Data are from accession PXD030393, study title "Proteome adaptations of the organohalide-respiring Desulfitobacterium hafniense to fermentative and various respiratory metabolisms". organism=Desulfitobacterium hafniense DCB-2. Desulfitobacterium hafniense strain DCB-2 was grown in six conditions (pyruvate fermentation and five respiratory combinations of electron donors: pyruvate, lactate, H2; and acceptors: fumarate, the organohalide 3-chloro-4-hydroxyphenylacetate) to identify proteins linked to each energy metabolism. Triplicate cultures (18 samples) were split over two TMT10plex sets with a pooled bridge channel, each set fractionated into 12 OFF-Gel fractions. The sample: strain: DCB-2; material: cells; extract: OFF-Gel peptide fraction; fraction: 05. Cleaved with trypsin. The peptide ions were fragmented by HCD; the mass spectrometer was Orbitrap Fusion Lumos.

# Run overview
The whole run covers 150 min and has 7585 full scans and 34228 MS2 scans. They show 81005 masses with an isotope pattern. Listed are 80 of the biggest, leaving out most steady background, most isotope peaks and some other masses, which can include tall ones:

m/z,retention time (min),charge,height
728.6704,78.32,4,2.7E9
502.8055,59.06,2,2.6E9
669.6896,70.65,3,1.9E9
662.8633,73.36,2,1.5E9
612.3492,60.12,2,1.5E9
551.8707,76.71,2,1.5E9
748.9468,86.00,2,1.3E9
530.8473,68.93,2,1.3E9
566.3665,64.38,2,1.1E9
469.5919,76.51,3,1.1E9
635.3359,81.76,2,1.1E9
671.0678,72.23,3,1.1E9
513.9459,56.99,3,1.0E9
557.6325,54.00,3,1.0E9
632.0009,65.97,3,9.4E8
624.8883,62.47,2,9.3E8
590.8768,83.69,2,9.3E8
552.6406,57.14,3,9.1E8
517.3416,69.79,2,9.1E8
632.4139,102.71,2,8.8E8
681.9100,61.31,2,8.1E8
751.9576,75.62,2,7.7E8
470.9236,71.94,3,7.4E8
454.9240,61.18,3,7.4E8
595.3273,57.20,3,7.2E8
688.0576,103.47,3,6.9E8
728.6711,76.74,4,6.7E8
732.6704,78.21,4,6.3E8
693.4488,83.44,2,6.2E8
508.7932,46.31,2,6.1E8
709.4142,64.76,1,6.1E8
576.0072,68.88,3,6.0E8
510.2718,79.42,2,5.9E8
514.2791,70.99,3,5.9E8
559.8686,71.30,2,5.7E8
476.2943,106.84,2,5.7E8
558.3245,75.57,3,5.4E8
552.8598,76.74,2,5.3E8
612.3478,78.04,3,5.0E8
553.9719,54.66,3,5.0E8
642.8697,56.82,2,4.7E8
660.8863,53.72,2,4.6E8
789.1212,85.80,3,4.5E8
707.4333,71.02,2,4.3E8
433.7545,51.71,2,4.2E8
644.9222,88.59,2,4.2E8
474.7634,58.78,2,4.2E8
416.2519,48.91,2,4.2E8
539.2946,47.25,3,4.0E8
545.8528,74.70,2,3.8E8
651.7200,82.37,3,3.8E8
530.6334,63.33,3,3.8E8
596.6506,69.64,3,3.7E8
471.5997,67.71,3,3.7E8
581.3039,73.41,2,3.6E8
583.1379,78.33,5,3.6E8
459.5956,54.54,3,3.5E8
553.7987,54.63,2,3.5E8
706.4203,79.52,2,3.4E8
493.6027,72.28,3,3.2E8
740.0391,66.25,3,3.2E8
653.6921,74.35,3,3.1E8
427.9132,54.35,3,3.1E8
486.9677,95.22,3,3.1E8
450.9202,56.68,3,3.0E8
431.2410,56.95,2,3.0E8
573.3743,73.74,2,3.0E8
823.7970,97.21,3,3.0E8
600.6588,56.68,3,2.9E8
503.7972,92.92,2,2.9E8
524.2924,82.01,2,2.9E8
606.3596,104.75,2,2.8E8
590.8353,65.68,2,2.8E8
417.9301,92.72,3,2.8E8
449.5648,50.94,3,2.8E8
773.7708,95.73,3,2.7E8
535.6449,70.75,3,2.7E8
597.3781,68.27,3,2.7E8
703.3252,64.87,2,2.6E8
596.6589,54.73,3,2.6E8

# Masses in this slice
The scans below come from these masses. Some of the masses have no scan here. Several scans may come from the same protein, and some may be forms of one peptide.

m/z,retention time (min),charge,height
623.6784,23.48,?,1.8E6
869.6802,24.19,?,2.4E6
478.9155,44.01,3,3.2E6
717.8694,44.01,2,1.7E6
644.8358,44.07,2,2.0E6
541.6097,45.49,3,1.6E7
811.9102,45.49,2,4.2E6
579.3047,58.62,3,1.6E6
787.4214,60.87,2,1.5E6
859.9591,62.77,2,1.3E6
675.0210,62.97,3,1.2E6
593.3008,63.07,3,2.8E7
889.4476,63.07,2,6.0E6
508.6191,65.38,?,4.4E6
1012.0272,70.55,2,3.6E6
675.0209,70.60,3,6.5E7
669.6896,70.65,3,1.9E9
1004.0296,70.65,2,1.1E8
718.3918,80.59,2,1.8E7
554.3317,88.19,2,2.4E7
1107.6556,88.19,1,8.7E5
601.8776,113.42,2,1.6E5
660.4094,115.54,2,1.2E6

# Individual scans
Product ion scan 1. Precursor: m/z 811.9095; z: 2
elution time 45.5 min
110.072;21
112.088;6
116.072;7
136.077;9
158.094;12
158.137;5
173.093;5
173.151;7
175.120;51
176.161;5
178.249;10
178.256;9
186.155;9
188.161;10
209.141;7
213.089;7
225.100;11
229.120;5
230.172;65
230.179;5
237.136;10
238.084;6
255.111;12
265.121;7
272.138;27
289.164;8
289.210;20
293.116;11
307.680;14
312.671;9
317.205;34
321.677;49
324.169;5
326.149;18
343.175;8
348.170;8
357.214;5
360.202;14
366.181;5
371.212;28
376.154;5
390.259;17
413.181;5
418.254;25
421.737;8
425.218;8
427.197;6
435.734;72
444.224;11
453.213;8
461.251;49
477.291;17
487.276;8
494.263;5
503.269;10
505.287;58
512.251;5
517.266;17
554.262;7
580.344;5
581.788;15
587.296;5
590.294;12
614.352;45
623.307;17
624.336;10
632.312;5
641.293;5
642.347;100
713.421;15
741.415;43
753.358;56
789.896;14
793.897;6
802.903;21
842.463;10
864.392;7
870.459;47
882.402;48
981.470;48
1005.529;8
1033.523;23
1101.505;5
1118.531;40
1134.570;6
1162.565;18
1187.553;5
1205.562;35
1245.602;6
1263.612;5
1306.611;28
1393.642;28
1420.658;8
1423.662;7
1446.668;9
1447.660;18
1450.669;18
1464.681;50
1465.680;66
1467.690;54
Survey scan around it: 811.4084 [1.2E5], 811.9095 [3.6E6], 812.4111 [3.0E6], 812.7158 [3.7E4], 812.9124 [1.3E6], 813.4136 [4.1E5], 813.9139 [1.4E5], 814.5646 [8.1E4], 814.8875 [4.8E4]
Ions assigned:
y1 175.120
y2 289.164
y3 360.202
y4 461.251
y5 590.294
y6 753.358
y7 882.402
y8 981.470
y9 1118.531
y10 1205.562
y11 1306.611
b1 317.205
b2 418.254
b3 505.287
b4 642.347
b5 741.415
b6 870.459
b6^2 435.734
b7 1033.523
b7^2 517.266
b8 1162.565
b8^2 581.788
b9 1263.612
b9^2 632.312
y1-NH3 158.094
y2-NH3 272.138
y3-NH3 343.175
y4-NH3 444.224
y7-H2O 864.392
y9-NH3 1101.505
y10-H2O 1187.553
b3-H2O 487.276
b4-H2O 624.336
b9-H2O 1245.602
b9-H2O^2 623.307
a1 289.210
a2 390.259
a3 477.291
a4 614.352
a5 713.421
a6 842.463
a7 1005.529
a8 1134.570
precursor-H2O^2 802.903
int. TA 173.093
int. HV-CO 209.141
int. SH 225.100
int. VE 229.120
int. HV 237.136
int. EY-CO 265.121
int. EY 293.116
int. SHV 324.169
int. TSH 326.149
int. HVE-H2O 348.170
int. HVE 366.181
int. TSHV 425.218
int. SHVE 453.213
imm(H) 110.072
imm(R-NH3) 112.088
imm(Y) 136.077
intact tag 230.172
Hits: {"(tmt)-STSHVEYETANR": "99%"}
Protein: Elongation factor Tu (tuf, B8G1W4)

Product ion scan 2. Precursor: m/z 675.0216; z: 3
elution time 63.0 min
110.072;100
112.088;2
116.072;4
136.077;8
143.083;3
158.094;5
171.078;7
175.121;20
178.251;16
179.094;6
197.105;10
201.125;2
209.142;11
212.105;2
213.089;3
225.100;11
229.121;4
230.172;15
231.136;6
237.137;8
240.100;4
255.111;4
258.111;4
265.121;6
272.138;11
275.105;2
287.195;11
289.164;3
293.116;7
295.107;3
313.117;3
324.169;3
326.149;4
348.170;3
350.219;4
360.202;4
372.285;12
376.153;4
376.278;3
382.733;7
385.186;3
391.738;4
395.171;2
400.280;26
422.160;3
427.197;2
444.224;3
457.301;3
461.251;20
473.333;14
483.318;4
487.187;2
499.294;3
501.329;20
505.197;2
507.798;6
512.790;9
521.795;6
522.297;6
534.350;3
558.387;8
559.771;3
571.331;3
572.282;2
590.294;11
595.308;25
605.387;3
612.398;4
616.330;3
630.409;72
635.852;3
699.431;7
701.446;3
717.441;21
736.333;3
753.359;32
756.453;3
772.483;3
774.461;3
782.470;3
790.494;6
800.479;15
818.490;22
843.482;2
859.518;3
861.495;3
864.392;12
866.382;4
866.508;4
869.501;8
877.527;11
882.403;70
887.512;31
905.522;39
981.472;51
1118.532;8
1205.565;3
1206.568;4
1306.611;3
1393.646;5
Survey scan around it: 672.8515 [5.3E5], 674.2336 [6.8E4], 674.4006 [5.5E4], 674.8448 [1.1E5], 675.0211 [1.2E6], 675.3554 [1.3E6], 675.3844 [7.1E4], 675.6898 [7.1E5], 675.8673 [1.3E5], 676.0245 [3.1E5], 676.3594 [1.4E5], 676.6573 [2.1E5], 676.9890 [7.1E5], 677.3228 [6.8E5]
Ions assigned: -
Hits: not identified

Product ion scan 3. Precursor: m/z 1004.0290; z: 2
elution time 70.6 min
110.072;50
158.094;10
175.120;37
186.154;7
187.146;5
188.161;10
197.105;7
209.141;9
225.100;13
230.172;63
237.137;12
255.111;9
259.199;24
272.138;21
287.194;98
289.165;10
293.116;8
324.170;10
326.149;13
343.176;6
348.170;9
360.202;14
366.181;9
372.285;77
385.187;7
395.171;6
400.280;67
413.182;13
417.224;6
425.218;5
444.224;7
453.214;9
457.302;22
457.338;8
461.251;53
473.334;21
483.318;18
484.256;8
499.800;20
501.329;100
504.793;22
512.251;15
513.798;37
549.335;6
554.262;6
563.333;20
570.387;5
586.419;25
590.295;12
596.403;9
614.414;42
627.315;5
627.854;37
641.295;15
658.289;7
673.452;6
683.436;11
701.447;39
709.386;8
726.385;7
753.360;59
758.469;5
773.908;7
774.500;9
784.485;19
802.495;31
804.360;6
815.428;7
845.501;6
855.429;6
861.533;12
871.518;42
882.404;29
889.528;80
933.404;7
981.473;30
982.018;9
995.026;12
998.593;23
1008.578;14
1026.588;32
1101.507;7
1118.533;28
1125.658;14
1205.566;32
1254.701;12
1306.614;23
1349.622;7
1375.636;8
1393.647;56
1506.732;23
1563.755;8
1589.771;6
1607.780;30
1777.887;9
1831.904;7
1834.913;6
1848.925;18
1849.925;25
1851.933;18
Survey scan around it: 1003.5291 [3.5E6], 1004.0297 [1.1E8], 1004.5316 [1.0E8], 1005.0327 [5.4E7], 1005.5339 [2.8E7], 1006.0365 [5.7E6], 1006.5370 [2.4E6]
Compared with scan 1, this peptide measures about 384.24 Da heavier. The peaks in common include that scan's y4, y5, y6, y7, y8, y9, y10 and y11. Moved by the same mass: that scan's b1 to 701.447 (b5 here), b2 to 802.495 (b6 here), b3 to 889.528 (b7 here), b4 to 1026.588 (b8 here), b5 to 1125.658 (b9 here).
Ions assigned:
y1 175.120
y2 289.165
y3 360.202
y4 461.251
y5 590.295
y6 753.360
y7 882.404
y8 981.473
y9 1118.533
y10 1205.566
y11 1306.614
y12 1393.647
y13 1506.732
y14 1607.780
b1 287.194
b2 400.280
b3 501.329
b4 614.414
b5 701.447
b6 802.495
b7 889.528
b8 1026.588
b8^2 513.798
b9 1125.658
b9^2 563.333
b10 1254.701
b10^2 627.854
b11^2 709.386
b12^2 773.908
y1-NH3 158.094
y2-NH3 272.138
y3-NH3 343.176
y4-NH3 444.224
y9-NH3 1101.507
y12-H2O 1375.636
y14-H2O 1589.771
b3-H2O 483.318
b4-H2O 596.403
b5-H2O 683.436
b6-H2O 784.485
b7-H2O 871.518
b8-H2O 1008.578
b8-H2O^2 504.793
b13-H2O^2 815.428
a1 259.199
a2 372.285
a3 473.334
a4 586.419
a5 673.452
a6 774.500
a7 861.533
a8 998.593
precursor-H2O^2 995.026
int. SH-CO 197.105
int. HV-CO 209.141
int. SH 225.100
int. HV 237.137
int. EY 293.116
int. SHV 324.170
int. TSH 326.149
int. HVE-H2O 348.170
int. HVE 366.181
int. STSH 413.182
int. TSHV 425.218
int. SHVE 453.214
imm(H) 110.072
intact tag 230.172
Hits: {"(tmt)-GITISTSHVEYETANR": "99%"}
Protein: Elongation factor Tu (tuf, B8G1W4)

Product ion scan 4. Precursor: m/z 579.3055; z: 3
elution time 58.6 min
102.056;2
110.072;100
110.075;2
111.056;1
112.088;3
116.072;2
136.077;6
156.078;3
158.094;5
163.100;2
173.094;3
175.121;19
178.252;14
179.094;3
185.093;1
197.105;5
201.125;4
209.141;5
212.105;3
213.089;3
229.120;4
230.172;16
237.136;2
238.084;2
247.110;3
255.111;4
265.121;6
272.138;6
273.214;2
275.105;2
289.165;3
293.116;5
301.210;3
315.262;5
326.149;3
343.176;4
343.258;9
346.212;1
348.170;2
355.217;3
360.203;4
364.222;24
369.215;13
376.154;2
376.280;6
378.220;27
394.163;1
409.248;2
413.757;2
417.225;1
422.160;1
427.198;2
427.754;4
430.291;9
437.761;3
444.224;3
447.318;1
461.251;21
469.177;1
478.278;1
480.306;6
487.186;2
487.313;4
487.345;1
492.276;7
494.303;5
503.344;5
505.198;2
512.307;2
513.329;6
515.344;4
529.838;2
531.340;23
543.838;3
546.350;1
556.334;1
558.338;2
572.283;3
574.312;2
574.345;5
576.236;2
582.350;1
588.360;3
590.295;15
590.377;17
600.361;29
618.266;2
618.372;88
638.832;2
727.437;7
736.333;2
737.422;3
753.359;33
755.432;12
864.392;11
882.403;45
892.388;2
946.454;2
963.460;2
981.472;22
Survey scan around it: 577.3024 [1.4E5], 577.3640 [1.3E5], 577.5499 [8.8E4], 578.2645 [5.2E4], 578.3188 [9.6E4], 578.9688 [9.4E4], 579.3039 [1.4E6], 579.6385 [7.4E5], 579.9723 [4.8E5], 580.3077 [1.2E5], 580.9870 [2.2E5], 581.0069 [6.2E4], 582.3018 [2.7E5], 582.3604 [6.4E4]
Compared with scan 1, the neutral mass is about 113.09 Da heavier. Recurring here: scan 1's y1, y2, y3, y4, y5, y6, y7 and y8. Shifted by that mass, divided by the ion's charge: that scan's b1 to 430.291 (b2 here), b2 to 531.340 (b3 here), b3 to 618.372 (b4 here), b4 to 755.432 (b5 here), b6^2 to 492.276 (b7^2 here).
Ions assigned:
y1 175.121
y2 289.165
y3 360.203
y4 461.251
y5 590.295
y6 753.359
y7 882.403
y8 981.472
b1 343.258
b2 430.291
b3 531.340
b4 618.372
b5 755.432
b5^2 378.220
b6^2 427.754
b7^2 492.276
y1-NH3 158.094
y2-NH3 272.138
y3-NH3 343.176
y4-NH3 444.224
y5-H2O 572.283
y6-NH3 736.333
y7-H2O 864.392
y8-H2O 963.460
b3-H2O 513.329
b4-H2O 600.361
b5-H2O 737.422
b5-H2O^2 369.215
a1 315.262
a3 503.344
a4 590.377
a5 727.437
int. TA 173.094
int. VE-CO 201.125
int. HV-CO 209.141
int. VE 229.120
int. HV 237.136
int. EY-CO 265.121
int. EY-H2O 275.105
int. EY 293.116
int. TSH 326.149
int. YET-H2O 376.154
int. YET 394.163
int. EYE 422.160
imm(E) 102.056
imm(H) 110.072
imm(R-NH3) 112.088
imm(Y) 136.077
intact tag 230.172
Hits: {"(tmt)-ISTSHVEYETANR": "99%"}
Protein: Elongation factor Tu (tuf, B8G1W4)

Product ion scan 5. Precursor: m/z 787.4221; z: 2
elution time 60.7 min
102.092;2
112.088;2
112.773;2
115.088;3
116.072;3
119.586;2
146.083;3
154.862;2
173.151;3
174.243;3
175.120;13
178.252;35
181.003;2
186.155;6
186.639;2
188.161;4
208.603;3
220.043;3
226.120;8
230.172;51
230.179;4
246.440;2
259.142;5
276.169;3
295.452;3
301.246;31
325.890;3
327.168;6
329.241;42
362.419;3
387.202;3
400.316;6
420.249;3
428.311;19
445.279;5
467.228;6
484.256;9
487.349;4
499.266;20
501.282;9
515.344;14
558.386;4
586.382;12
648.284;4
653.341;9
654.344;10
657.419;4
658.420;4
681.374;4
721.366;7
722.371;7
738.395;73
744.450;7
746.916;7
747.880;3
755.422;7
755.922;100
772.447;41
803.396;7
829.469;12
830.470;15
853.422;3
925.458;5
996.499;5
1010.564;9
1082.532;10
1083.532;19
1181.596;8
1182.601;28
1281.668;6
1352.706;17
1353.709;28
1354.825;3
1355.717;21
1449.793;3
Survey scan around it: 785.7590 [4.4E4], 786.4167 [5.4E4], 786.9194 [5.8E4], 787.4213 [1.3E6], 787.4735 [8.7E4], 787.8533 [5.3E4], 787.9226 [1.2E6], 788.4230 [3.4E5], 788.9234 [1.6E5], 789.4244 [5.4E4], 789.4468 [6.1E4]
Ions assigned:
y1 175.120
y2 276.169
y4 501.282
b1 329.241
b2 428.311
b3 515.344
b4 586.382
b5 657.419
b6 772.447
b7 829.469
y2-NH3 259.142
y3-NH3 387.202
y4-NH3 484.256
y6-CH4SO 681.374
y7-CH4SO 738.395
y8-CH4SO 853.422
y11-CH4SO 1082.532
y12-CH4SO 1181.596
a1 301.246
a2 400.316
a3 487.349
a4 558.386
a6 744.450
precursor-CH4SO^2 755.422
int. PQT 327.168
imm(R-NH3) 112.088
intact tag 230.172
Hits: {"(tmt)-VVSAADGPM(ox)PQTR": "90%", "(tmt)-VVSAADGP(ox)MPQTR": "10%"}
Protein: Elongation factor Tu (tuf, B8G1W4)

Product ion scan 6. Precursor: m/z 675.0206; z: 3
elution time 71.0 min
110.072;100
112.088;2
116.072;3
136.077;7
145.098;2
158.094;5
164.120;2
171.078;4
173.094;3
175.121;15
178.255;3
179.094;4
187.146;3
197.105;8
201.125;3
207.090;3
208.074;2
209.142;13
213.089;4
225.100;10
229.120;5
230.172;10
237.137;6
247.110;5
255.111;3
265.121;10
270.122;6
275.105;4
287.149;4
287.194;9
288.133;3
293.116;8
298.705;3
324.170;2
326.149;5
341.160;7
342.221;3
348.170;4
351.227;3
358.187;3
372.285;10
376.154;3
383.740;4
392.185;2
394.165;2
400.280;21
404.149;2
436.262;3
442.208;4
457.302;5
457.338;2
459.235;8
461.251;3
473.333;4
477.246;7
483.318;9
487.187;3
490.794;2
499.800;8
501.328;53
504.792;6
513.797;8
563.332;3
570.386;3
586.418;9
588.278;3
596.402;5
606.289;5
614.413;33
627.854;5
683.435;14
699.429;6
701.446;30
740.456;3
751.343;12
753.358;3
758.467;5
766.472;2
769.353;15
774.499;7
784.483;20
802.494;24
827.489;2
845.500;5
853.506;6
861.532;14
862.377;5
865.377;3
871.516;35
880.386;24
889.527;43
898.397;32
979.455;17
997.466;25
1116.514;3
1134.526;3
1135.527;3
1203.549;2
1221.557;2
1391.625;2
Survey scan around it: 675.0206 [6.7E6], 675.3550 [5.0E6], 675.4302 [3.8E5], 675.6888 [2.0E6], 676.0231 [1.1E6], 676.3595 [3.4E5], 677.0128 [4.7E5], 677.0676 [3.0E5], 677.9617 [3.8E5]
Ions assigned: -
Hits: none found

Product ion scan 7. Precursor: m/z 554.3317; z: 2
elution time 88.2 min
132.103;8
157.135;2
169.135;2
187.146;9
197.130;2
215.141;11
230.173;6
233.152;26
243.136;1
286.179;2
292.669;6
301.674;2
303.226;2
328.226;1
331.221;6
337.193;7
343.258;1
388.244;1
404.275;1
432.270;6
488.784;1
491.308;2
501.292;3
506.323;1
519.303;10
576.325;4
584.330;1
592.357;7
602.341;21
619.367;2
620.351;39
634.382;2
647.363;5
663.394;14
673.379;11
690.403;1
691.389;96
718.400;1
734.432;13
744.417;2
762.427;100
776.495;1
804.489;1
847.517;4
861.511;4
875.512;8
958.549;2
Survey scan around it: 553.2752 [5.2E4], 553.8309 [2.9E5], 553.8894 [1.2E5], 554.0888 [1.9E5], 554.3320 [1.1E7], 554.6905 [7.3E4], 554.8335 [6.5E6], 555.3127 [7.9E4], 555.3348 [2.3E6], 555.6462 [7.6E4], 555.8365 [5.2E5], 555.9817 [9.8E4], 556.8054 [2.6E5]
Ions assigned:
y1 132.103
y2 233.152
b1 331.221
b2 432.270
b3 519.303
b4 620.351
b5 691.389
b6 762.427
b7 875.512
y2-H2O 215.141
y3-H2O 328.226
b3-H2O 501.292
b4-H2O 602.341
b5-H2O 673.379
b6-H2O 744.417
b8-H2O 958.549
a1 303.226
a2 404.275
a3 491.308
a4 592.357
a5 663.394
a6 734.432
a7 847.517
int. AIT 286.179
intact tag 230.173
Hits: {"(tmt)-TTSTAAITL": "99%"}
Protein: Elongation factor Tu (tuf, B8G1W4)

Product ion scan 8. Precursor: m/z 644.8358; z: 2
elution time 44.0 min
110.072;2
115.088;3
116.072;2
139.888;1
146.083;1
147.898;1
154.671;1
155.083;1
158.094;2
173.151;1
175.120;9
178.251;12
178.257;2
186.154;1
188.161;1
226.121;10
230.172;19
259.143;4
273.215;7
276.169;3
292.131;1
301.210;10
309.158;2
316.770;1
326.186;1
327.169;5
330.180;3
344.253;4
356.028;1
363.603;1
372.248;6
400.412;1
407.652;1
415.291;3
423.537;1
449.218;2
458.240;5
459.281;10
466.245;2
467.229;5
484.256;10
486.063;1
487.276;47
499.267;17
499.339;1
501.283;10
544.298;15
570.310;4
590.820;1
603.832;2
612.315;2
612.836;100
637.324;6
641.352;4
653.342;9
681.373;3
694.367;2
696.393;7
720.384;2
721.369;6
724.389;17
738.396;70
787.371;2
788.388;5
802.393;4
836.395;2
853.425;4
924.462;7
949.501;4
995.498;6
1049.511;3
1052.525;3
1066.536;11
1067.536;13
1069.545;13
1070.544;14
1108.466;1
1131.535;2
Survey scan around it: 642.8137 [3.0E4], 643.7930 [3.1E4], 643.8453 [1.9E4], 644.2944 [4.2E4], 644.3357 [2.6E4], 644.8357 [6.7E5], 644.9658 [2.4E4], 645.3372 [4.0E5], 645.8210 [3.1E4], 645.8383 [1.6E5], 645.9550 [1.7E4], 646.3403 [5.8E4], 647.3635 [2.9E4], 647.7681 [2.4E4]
Relative to scan 5, this peptide measures about 285.17 Da lighter. The peaks in common include that scan's y1, y2 and y4. Shifted by that mass: that scan's b4 to 301.210 (b1 here), b5 to 372.248 (b2 here), b6 to 487.276 (b3 here), b7 to 544.298 (b4 here).
Ions assigned:
y1 175.120
y2 276.169
y4 501.283
y7 802.393
b1 301.210
b2 372.248
b3 487.276
b4 544.298
b5 641.352
b6 788.388
y1-NH3 158.094
y2-NH3 259.143
y4-NH3 484.256
y6-CH4SO 681.373
y7-CH4SO 738.396
y8-CH4SO 853.425
y9-CH4SO 924.462
b6-CH4SO 724.389
b8-CH4SO 949.501
b8-H2O 995.498
a1 273.215
a2 344.253
a3 459.281
precursor-CH4SO^2 612.836
int. PQT-H2O 309.158
int. PQT 327.169
intact tag 230.172
Hits: {"(tmt)-AADGPM(ox)PQTR": "98%"}
Protein: Elongation factor Tu (tuf, B8G1W4)

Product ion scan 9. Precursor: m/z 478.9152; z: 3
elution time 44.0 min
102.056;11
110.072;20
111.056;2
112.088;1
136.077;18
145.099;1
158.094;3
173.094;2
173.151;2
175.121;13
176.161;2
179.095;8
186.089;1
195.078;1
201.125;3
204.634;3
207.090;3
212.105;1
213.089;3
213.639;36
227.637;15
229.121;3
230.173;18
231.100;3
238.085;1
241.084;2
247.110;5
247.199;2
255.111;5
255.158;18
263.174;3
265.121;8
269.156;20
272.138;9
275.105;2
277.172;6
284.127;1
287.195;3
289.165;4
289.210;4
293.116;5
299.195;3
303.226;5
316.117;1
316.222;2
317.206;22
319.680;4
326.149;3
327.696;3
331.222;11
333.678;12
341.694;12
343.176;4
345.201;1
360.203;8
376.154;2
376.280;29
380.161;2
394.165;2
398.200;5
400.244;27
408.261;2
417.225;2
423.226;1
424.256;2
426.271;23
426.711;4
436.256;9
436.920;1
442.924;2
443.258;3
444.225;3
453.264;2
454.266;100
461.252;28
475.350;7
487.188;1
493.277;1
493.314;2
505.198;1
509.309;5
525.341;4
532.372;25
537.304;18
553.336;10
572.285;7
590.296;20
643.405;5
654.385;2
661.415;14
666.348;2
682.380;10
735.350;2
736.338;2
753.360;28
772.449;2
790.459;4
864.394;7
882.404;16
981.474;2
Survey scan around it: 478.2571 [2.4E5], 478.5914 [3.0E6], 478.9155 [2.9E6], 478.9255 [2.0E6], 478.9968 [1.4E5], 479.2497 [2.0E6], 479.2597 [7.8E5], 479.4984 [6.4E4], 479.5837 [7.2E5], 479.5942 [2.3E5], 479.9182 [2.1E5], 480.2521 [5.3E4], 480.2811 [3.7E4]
Against scan 1, this peptide measures about 188.08 Da lighter. Recurring here: that scan's y1, y2, y3, y4, y5, y6, y7 and y8. Moved by the same mass, divided by the ion's charge: scan 1's b4 to 454.266 (b2 here), b5 to 553.336 (b3 here), b6 to 682.380 (b4 here), b6^2 to 341.694 (b4^2 here), b7^2 to 423.226 (b5^2 here).
Ions assigned:
y1 175.121
y2 289.165
y3 360.203
y4 461.252
y5 590.296
y6 753.360
y7 882.404
y8 981.474
b1 317.206
b2 454.266
b2^2 227.637
b3 553.336
b3^2 277.172
b4 682.380
b4^2 341.694
b5^2 423.226
y1-NH3 158.094
y2-NH3 272.138
y3-NH3 343.176
y4-NH3 444.225
y5-H2O 572.285
y6-H2O 735.350
y6-NH3 736.338
y7-H2O 864.394
b2-H2O 436.256
a1 289.210
a2 426.271
a3 525.341
a4 654.385
int. TA-CO 145.099
int. TA 173.094
int. AN 186.089
int. VE-CO 201.125
int. ET-H2O 213.089
int. VE 229.121
int. ET 231.100
int. EY-CO 265.121
int. EY-H2O 275.105
int. EY 293.116
int. YET-H2O 376.154
int. YET 394.165
imm(E) 102.056
imm(H) 110.072
imm(R-NH3) 112.088
imm(Y) 136.077
intact tag 230.173
Hits: {"(tmt)-SHVEYETANR": "99%"}
Protein: Elongation factor Tu (tuf, B8G1W4)

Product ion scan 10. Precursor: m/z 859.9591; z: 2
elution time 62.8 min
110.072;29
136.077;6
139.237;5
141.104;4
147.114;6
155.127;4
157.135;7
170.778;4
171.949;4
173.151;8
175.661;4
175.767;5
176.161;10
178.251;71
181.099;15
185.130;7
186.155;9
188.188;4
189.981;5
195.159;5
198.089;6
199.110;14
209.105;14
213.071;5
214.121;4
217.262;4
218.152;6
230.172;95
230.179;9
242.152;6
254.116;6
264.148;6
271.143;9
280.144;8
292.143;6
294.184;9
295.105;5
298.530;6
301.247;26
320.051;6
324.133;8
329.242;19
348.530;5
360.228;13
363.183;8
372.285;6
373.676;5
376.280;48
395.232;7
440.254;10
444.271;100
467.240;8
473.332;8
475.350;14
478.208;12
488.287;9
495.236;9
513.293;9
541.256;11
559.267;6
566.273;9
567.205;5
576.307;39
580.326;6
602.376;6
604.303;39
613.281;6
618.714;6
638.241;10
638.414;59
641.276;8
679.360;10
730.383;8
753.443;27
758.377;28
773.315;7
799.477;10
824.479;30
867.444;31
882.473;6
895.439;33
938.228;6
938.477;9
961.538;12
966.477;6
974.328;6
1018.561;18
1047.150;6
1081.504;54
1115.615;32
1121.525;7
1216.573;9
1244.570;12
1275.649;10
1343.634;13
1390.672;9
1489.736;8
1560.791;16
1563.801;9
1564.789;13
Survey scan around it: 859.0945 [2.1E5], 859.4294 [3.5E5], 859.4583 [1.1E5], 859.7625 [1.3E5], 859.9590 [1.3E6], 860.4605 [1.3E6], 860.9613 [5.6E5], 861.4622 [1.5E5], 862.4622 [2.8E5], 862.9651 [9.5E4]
Ions assigned:
y1 376.280
y2 475.350
y3 638.414
y4 753.443
y5 824.479
y6 961.538
y7 1018.561
y8 1115.615
y9 1275.649
y10 1390.672
b1 329.242
b2 444.271
b3 604.303
b5 758.377
b6 895.439
b7 966.477
b8 1081.504
b8^2 541.256
b9 1244.570
b10 1343.634
a1 301.247
a3 576.307
a5 730.383
a6 867.444
a7 938.477
a9 1216.573
int. HA 209.105
int. PGH 292.143
int. HAD 324.133
int. PGHA 363.183
int. PGHAD 478.208
int. PGHADY 641.276
imm(H) 110.072
imm(Y) 136.077
intact tag 230.172
Hits: {"(tmt)-VDC(cam)PGHADYVK(tmt)": "99%"}
Protein: Elongation factor Tu (tuf, B8G1W4)

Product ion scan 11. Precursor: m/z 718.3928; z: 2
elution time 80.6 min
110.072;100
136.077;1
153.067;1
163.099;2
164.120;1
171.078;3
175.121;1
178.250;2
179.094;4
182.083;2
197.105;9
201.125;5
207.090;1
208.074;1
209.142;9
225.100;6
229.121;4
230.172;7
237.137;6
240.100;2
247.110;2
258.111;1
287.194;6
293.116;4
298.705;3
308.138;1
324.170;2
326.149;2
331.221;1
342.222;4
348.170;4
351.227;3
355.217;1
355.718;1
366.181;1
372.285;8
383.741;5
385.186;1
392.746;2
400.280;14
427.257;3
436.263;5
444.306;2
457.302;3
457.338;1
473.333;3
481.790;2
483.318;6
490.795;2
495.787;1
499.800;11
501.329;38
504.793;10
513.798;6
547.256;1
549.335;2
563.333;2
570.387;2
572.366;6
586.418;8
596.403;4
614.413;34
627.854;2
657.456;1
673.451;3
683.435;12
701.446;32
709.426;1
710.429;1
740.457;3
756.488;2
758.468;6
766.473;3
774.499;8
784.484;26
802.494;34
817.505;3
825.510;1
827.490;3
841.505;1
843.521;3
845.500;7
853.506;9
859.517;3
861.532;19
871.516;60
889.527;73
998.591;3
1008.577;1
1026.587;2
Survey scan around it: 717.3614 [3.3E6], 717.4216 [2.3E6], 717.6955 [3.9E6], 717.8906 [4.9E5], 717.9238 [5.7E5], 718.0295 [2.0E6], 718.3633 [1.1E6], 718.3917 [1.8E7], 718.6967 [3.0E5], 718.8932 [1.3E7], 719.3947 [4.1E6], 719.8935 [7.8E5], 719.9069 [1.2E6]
Relative to scan 3, this peptide measures about 571.27 Da lighter. Shared peaks include that scan's b4, b5, b6, b7, b8, b8^2, b9^2 and b10^2. Shifted by that mass: scan 3's y6 to 182.083 (y1 here), y9 to 547.256 (y4 here).
Ions assigned:
y1 182.083
y4 547.256
b1 287.194
b2 400.280
b3 501.329
b4 614.413
b5 701.446
b6 802.494
b7 889.527
b8 1026.587
b8^2 513.798
b9^2 563.333
b10^2 627.854
y2-H2O 293.116
b3-H2O 483.318
b4-H2O 596.403
b5-H2O 683.435
b6-H2O 784.484
b7-H2O 871.516
b8-H2O 1008.577
b8-H2O^2 504.793
a2 372.285
a3 473.333
a4 586.418
a5 673.451
a6 774.499
a7 861.532
a8 998.591
int. SH-CO 197.105
int. IS 201.125
int. SH-H2O 207.090
int. HV-CO 209.142
int. SH 225.100
int. VE 229.121
int. HV 237.137
int. TSH-H2O 308.138
int. SHV 324.170
int. TSH 326.149
int. HVE-H2O 348.170
int. HVE 366.181
imm(H) 110.072
imm(Y) 136.077
intact tag 230.172
Hits: {"(tmt)-GITISTSHVEY": "99%"}
Protein: Elongation factor Tu (tuf, B8G1W4)

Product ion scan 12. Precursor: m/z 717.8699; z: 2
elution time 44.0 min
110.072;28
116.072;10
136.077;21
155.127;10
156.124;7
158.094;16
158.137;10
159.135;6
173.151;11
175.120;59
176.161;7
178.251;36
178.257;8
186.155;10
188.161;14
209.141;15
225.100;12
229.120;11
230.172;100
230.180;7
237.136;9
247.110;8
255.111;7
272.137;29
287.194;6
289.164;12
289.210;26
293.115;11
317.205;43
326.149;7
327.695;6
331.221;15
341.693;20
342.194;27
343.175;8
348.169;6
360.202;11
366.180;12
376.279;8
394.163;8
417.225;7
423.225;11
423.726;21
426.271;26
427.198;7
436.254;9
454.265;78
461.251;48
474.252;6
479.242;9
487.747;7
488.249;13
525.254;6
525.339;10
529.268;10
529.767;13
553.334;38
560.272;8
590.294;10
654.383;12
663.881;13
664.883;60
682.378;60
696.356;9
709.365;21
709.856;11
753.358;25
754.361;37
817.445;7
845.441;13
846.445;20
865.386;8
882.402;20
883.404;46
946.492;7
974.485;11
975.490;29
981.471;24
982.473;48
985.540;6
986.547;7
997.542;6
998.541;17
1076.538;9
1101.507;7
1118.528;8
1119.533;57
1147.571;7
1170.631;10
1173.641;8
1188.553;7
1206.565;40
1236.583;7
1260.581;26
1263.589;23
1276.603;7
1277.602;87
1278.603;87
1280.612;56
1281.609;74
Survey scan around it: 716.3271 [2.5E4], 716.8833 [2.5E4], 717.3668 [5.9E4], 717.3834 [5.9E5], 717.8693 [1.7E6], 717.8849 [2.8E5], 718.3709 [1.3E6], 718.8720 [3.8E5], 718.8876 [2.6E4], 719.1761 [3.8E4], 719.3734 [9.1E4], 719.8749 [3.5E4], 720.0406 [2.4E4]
The same neutral mass as scan 9, in a different charge state and at about the same time. The peaks in common include that scan's y1, y2, y3, y4, y5, y6, y7 and y8.
Ions assigned:
y1 175.120
y2 289.164
y3 360.202
y4 461.251
y5 590.294
y6 753.358
y7 882.402
y8 981.471
y9 1118.528
b1 317.205
b2 454.265
b3 553.334
b4 682.378
b5 845.441
b5^2 423.225
b6 974.485
b6^2 487.747
y1-NH3 158.094
y2-NH3 272.137
y3-H2O 342.194
y3-NH3 343.175
y9-NH3 1101.507
b2-H2O 436.254
b7-H2O^2 529.268
a1 289.210
a2 426.271
a3 525.339
a4 654.383
a5 817.445
a6 946.492
int. HVE-H2O 348.169
int. HVE 366.180
int. YET 394.163
imm(H) 110.072
imm(Y) 136.077
intact tag 230.172
Hits: {"(tmt)-SHVEYETANR": "99%"}
Protein: Elongation factor Tu (tuf, B8G1W4)

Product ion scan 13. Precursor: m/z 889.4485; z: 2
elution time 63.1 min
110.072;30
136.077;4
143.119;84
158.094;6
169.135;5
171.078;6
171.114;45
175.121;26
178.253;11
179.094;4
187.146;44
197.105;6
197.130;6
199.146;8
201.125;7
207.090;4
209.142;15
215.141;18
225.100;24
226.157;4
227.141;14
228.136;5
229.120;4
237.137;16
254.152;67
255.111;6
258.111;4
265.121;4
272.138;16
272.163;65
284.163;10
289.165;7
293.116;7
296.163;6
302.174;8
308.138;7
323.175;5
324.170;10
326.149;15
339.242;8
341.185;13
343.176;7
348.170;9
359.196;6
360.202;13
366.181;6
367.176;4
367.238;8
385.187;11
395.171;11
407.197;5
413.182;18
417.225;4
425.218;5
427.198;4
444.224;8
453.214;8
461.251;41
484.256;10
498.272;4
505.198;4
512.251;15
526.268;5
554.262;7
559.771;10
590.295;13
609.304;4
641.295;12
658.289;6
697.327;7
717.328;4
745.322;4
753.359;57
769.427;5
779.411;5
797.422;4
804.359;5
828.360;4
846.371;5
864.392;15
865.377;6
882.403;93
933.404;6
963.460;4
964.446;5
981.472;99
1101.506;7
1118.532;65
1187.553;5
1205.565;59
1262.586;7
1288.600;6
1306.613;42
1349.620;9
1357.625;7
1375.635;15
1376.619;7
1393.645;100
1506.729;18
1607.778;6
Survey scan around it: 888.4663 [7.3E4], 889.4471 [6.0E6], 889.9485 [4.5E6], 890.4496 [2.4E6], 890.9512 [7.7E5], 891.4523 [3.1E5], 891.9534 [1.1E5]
Against scan 3, this peptide measures about 229.16 Da lighter. Shared peaks include that scan's y7, y8, y9, y10, y11, y12, y13 and y14. Shifted by that mass: that scan's b2 to 171.114, b3 to 272.163, b8 to 797.422.
Ions assigned:
y1 175.121
y2 289.165
y3 360.202
y4 461.251
y5 590.295
y6 753.359
y7 882.403
y8 981.472
y9 1118.532
y9^2 559.771
y10 1205.565
y11 1306.613
y12 1393.645
y12^2 697.327
y13 1506.729
y14 1607.778
b2 171.114
b3 272.163
b8 797.422
y1-NH3 158.094
y2-NH3 272.138
y3-NH3 343.176
y4-NH3 444.224
y7-H2O 864.392
y7-NH3 865.377
y8-H2O 963.460
y8-NH3 964.446
y9-NH3 1101.506
y10-H2O 1187.553
y11-H2O 1288.600
y12-H2O 1375.635
y12-NH3 1376.619
b3-H2O 254.152
b4-H2O 367.238
b8-H2O 779.411
a2 143.119
a8 769.427
int. IT-CO 187.146
int. SH-CO 197.105
int. IT-H2O 197.130
int. IS 201.125
int. SH-H2O 207.090
int. HV-CO 209.142
int. IT 215.141
int. SH 225.100
int. VE 229.120
int. HV 237.137
int. EY-CO 265.121
int. TIS-H2O 284.163
int. EY 293.116
int. TIS 302.174
int. TSH-H2O 308.138
int. SHV 324.170
int. TSH 326.149
int. HVE-H2O 348.170
int. HVE 366.181
int. STSH 413.182
int. TSHV 425.218
int. SHVE 453.214
imm(H) 110.072
imm(Y) 136.077
Hits: {"GITISTSHVEYETANR": "99%"}
Protein: Elongation factor Tu (tuf, B8G1W4)

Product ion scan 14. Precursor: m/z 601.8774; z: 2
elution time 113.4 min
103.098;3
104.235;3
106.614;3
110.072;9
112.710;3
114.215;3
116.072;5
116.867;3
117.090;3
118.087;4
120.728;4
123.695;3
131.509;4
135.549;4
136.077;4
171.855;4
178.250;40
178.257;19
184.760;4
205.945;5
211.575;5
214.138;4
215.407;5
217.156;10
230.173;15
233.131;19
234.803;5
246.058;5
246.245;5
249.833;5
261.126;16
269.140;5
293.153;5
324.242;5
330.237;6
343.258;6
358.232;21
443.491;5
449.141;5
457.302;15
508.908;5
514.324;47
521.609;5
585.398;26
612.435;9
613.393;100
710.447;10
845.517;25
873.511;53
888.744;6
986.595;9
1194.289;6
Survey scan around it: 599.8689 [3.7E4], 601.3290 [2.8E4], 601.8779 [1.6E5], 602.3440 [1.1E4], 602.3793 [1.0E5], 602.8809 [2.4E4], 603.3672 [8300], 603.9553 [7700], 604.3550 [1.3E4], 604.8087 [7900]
Ions assigned:
y1 118.087
y2 217.156
y8 845.517
b1 358.232
b2 457.302
b3 514.324
b4 613.393
b5 710.447
b6 873.511
b7 986.595
a4 585.398
int. PY-CO 233.131
int. PY 261.126
imm(Y) 136.077
intact tag 230.173
Hits: {"(tmt)-QVGVPYIVV": "99%"}
Protein: Elongation factor Tu (tuf, B8G1W4)

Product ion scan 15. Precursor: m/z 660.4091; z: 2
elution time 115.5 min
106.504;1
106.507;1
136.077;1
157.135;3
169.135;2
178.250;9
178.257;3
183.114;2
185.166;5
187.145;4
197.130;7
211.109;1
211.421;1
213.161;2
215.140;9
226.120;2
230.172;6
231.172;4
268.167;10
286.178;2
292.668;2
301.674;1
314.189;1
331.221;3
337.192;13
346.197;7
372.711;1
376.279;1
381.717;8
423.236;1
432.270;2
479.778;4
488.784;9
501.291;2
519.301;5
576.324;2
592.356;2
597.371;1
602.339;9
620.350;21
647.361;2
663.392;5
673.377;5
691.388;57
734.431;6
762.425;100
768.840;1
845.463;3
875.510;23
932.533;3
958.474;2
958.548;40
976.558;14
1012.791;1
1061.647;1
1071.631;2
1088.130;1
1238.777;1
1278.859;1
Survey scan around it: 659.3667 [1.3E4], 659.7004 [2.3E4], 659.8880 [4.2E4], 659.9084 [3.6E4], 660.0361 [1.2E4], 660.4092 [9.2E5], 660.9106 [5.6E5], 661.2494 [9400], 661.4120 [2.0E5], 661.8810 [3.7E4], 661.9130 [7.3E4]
Against scan 7, this peptide measures about 212.15 Da heavier. The peaks in common include that scan's b1, b2, b3, b4, b5, b6 and b7.
Ions assigned:
y2 231.172
b1 331.221
b2 432.270
b3 519.301
b4 620.350
b5 691.388
b6 762.425
b7 875.510
b8 976.558
y2-H2O 213.161
b3-H2O 501.291
b4-H2O 602.339
b5-H2O 673.377
b8-H2O 958.548
b9-H2O 1071.631
a4 592.356
a5 663.392
a6 734.431
int. IT-CO 187.145
int. IT-H2O 197.130
int. IT 215.140
int. AIT-H2O 268.167
int. AIT 286.178
intact tag 230.172
Hits: {"(tmt)-TTSTAAITLVL": "99%"}
Protein: Elongation factor Tu (tuf, B8G1W4)

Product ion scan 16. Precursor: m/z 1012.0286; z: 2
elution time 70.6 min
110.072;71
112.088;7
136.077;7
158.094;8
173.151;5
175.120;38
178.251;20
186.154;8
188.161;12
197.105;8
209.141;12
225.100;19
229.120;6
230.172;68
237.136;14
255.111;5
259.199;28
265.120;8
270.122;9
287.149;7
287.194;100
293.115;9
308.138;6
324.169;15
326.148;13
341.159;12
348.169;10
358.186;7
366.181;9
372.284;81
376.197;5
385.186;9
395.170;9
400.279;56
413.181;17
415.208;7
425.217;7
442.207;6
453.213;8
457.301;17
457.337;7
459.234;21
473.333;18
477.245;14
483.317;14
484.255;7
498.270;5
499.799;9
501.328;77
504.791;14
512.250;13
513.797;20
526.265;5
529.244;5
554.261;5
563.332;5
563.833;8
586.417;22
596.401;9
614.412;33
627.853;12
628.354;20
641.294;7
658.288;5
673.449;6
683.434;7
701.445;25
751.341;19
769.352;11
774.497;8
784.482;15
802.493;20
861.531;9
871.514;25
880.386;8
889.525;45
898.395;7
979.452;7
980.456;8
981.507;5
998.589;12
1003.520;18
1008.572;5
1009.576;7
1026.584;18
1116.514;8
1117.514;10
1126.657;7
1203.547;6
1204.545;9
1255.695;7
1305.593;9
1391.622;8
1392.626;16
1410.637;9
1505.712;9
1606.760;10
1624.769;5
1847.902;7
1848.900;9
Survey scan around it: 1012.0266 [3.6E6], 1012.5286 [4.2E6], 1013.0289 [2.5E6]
Ions assigned: -
Hits: none found

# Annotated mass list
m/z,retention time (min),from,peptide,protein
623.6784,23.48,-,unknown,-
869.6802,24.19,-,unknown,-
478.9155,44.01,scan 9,(tmt)-SHVEYETANR,tuf
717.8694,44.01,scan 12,(tmt)-SHVEYETANR,tuf
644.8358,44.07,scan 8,(tmt)-AADGPM(ox)PQTR,tuf
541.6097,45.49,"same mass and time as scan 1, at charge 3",(tmt)-STSHVEYETANR,tuf
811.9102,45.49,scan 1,(tmt)-STSHVEYETANR,tuf
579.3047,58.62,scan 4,(tmt)-ISTSHVEYETANR,tuf
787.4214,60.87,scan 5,(tmt)-VVSAADGPM(ox)PQTR (site uncertain),tuf
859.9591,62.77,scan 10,(tmt)-VDC(cam)PGHADYVK(tmt),tuf
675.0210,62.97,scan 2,unknown,-
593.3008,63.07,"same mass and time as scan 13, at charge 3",GITISTSHVEYETANR,tuf
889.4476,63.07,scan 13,GITISTSHVEYETANR,tuf
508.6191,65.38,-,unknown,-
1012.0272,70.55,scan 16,unknown,-
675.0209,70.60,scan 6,unknown,-
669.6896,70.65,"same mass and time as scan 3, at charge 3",(tmt)-GITISTSHVEYETANR,tuf
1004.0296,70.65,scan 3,(tmt)-GITISTSHVEYETANR,tuf
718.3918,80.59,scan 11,(tmt)-GITISTSHVEY,tuf
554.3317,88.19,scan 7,(tmt)-TTSTAAITL,tuf
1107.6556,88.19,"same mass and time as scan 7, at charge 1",(tmt)-TTSTAAITL,tuf
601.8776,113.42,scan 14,(tmt)-QVGVPYIVV,tuf
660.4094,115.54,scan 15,(tmt)-TTSTAAITLVL,tuf

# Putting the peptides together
- Scans 1, 3, 4, 5, 7, 8, 9, 10, 11, 12, 13, 14 and 15: 11 peptides of Elongation factor Tu (tuf, B8G1W4). These scans cover residues 26-36, 60-75, 80-90, 105-117 and 125-133 of its 400 residues.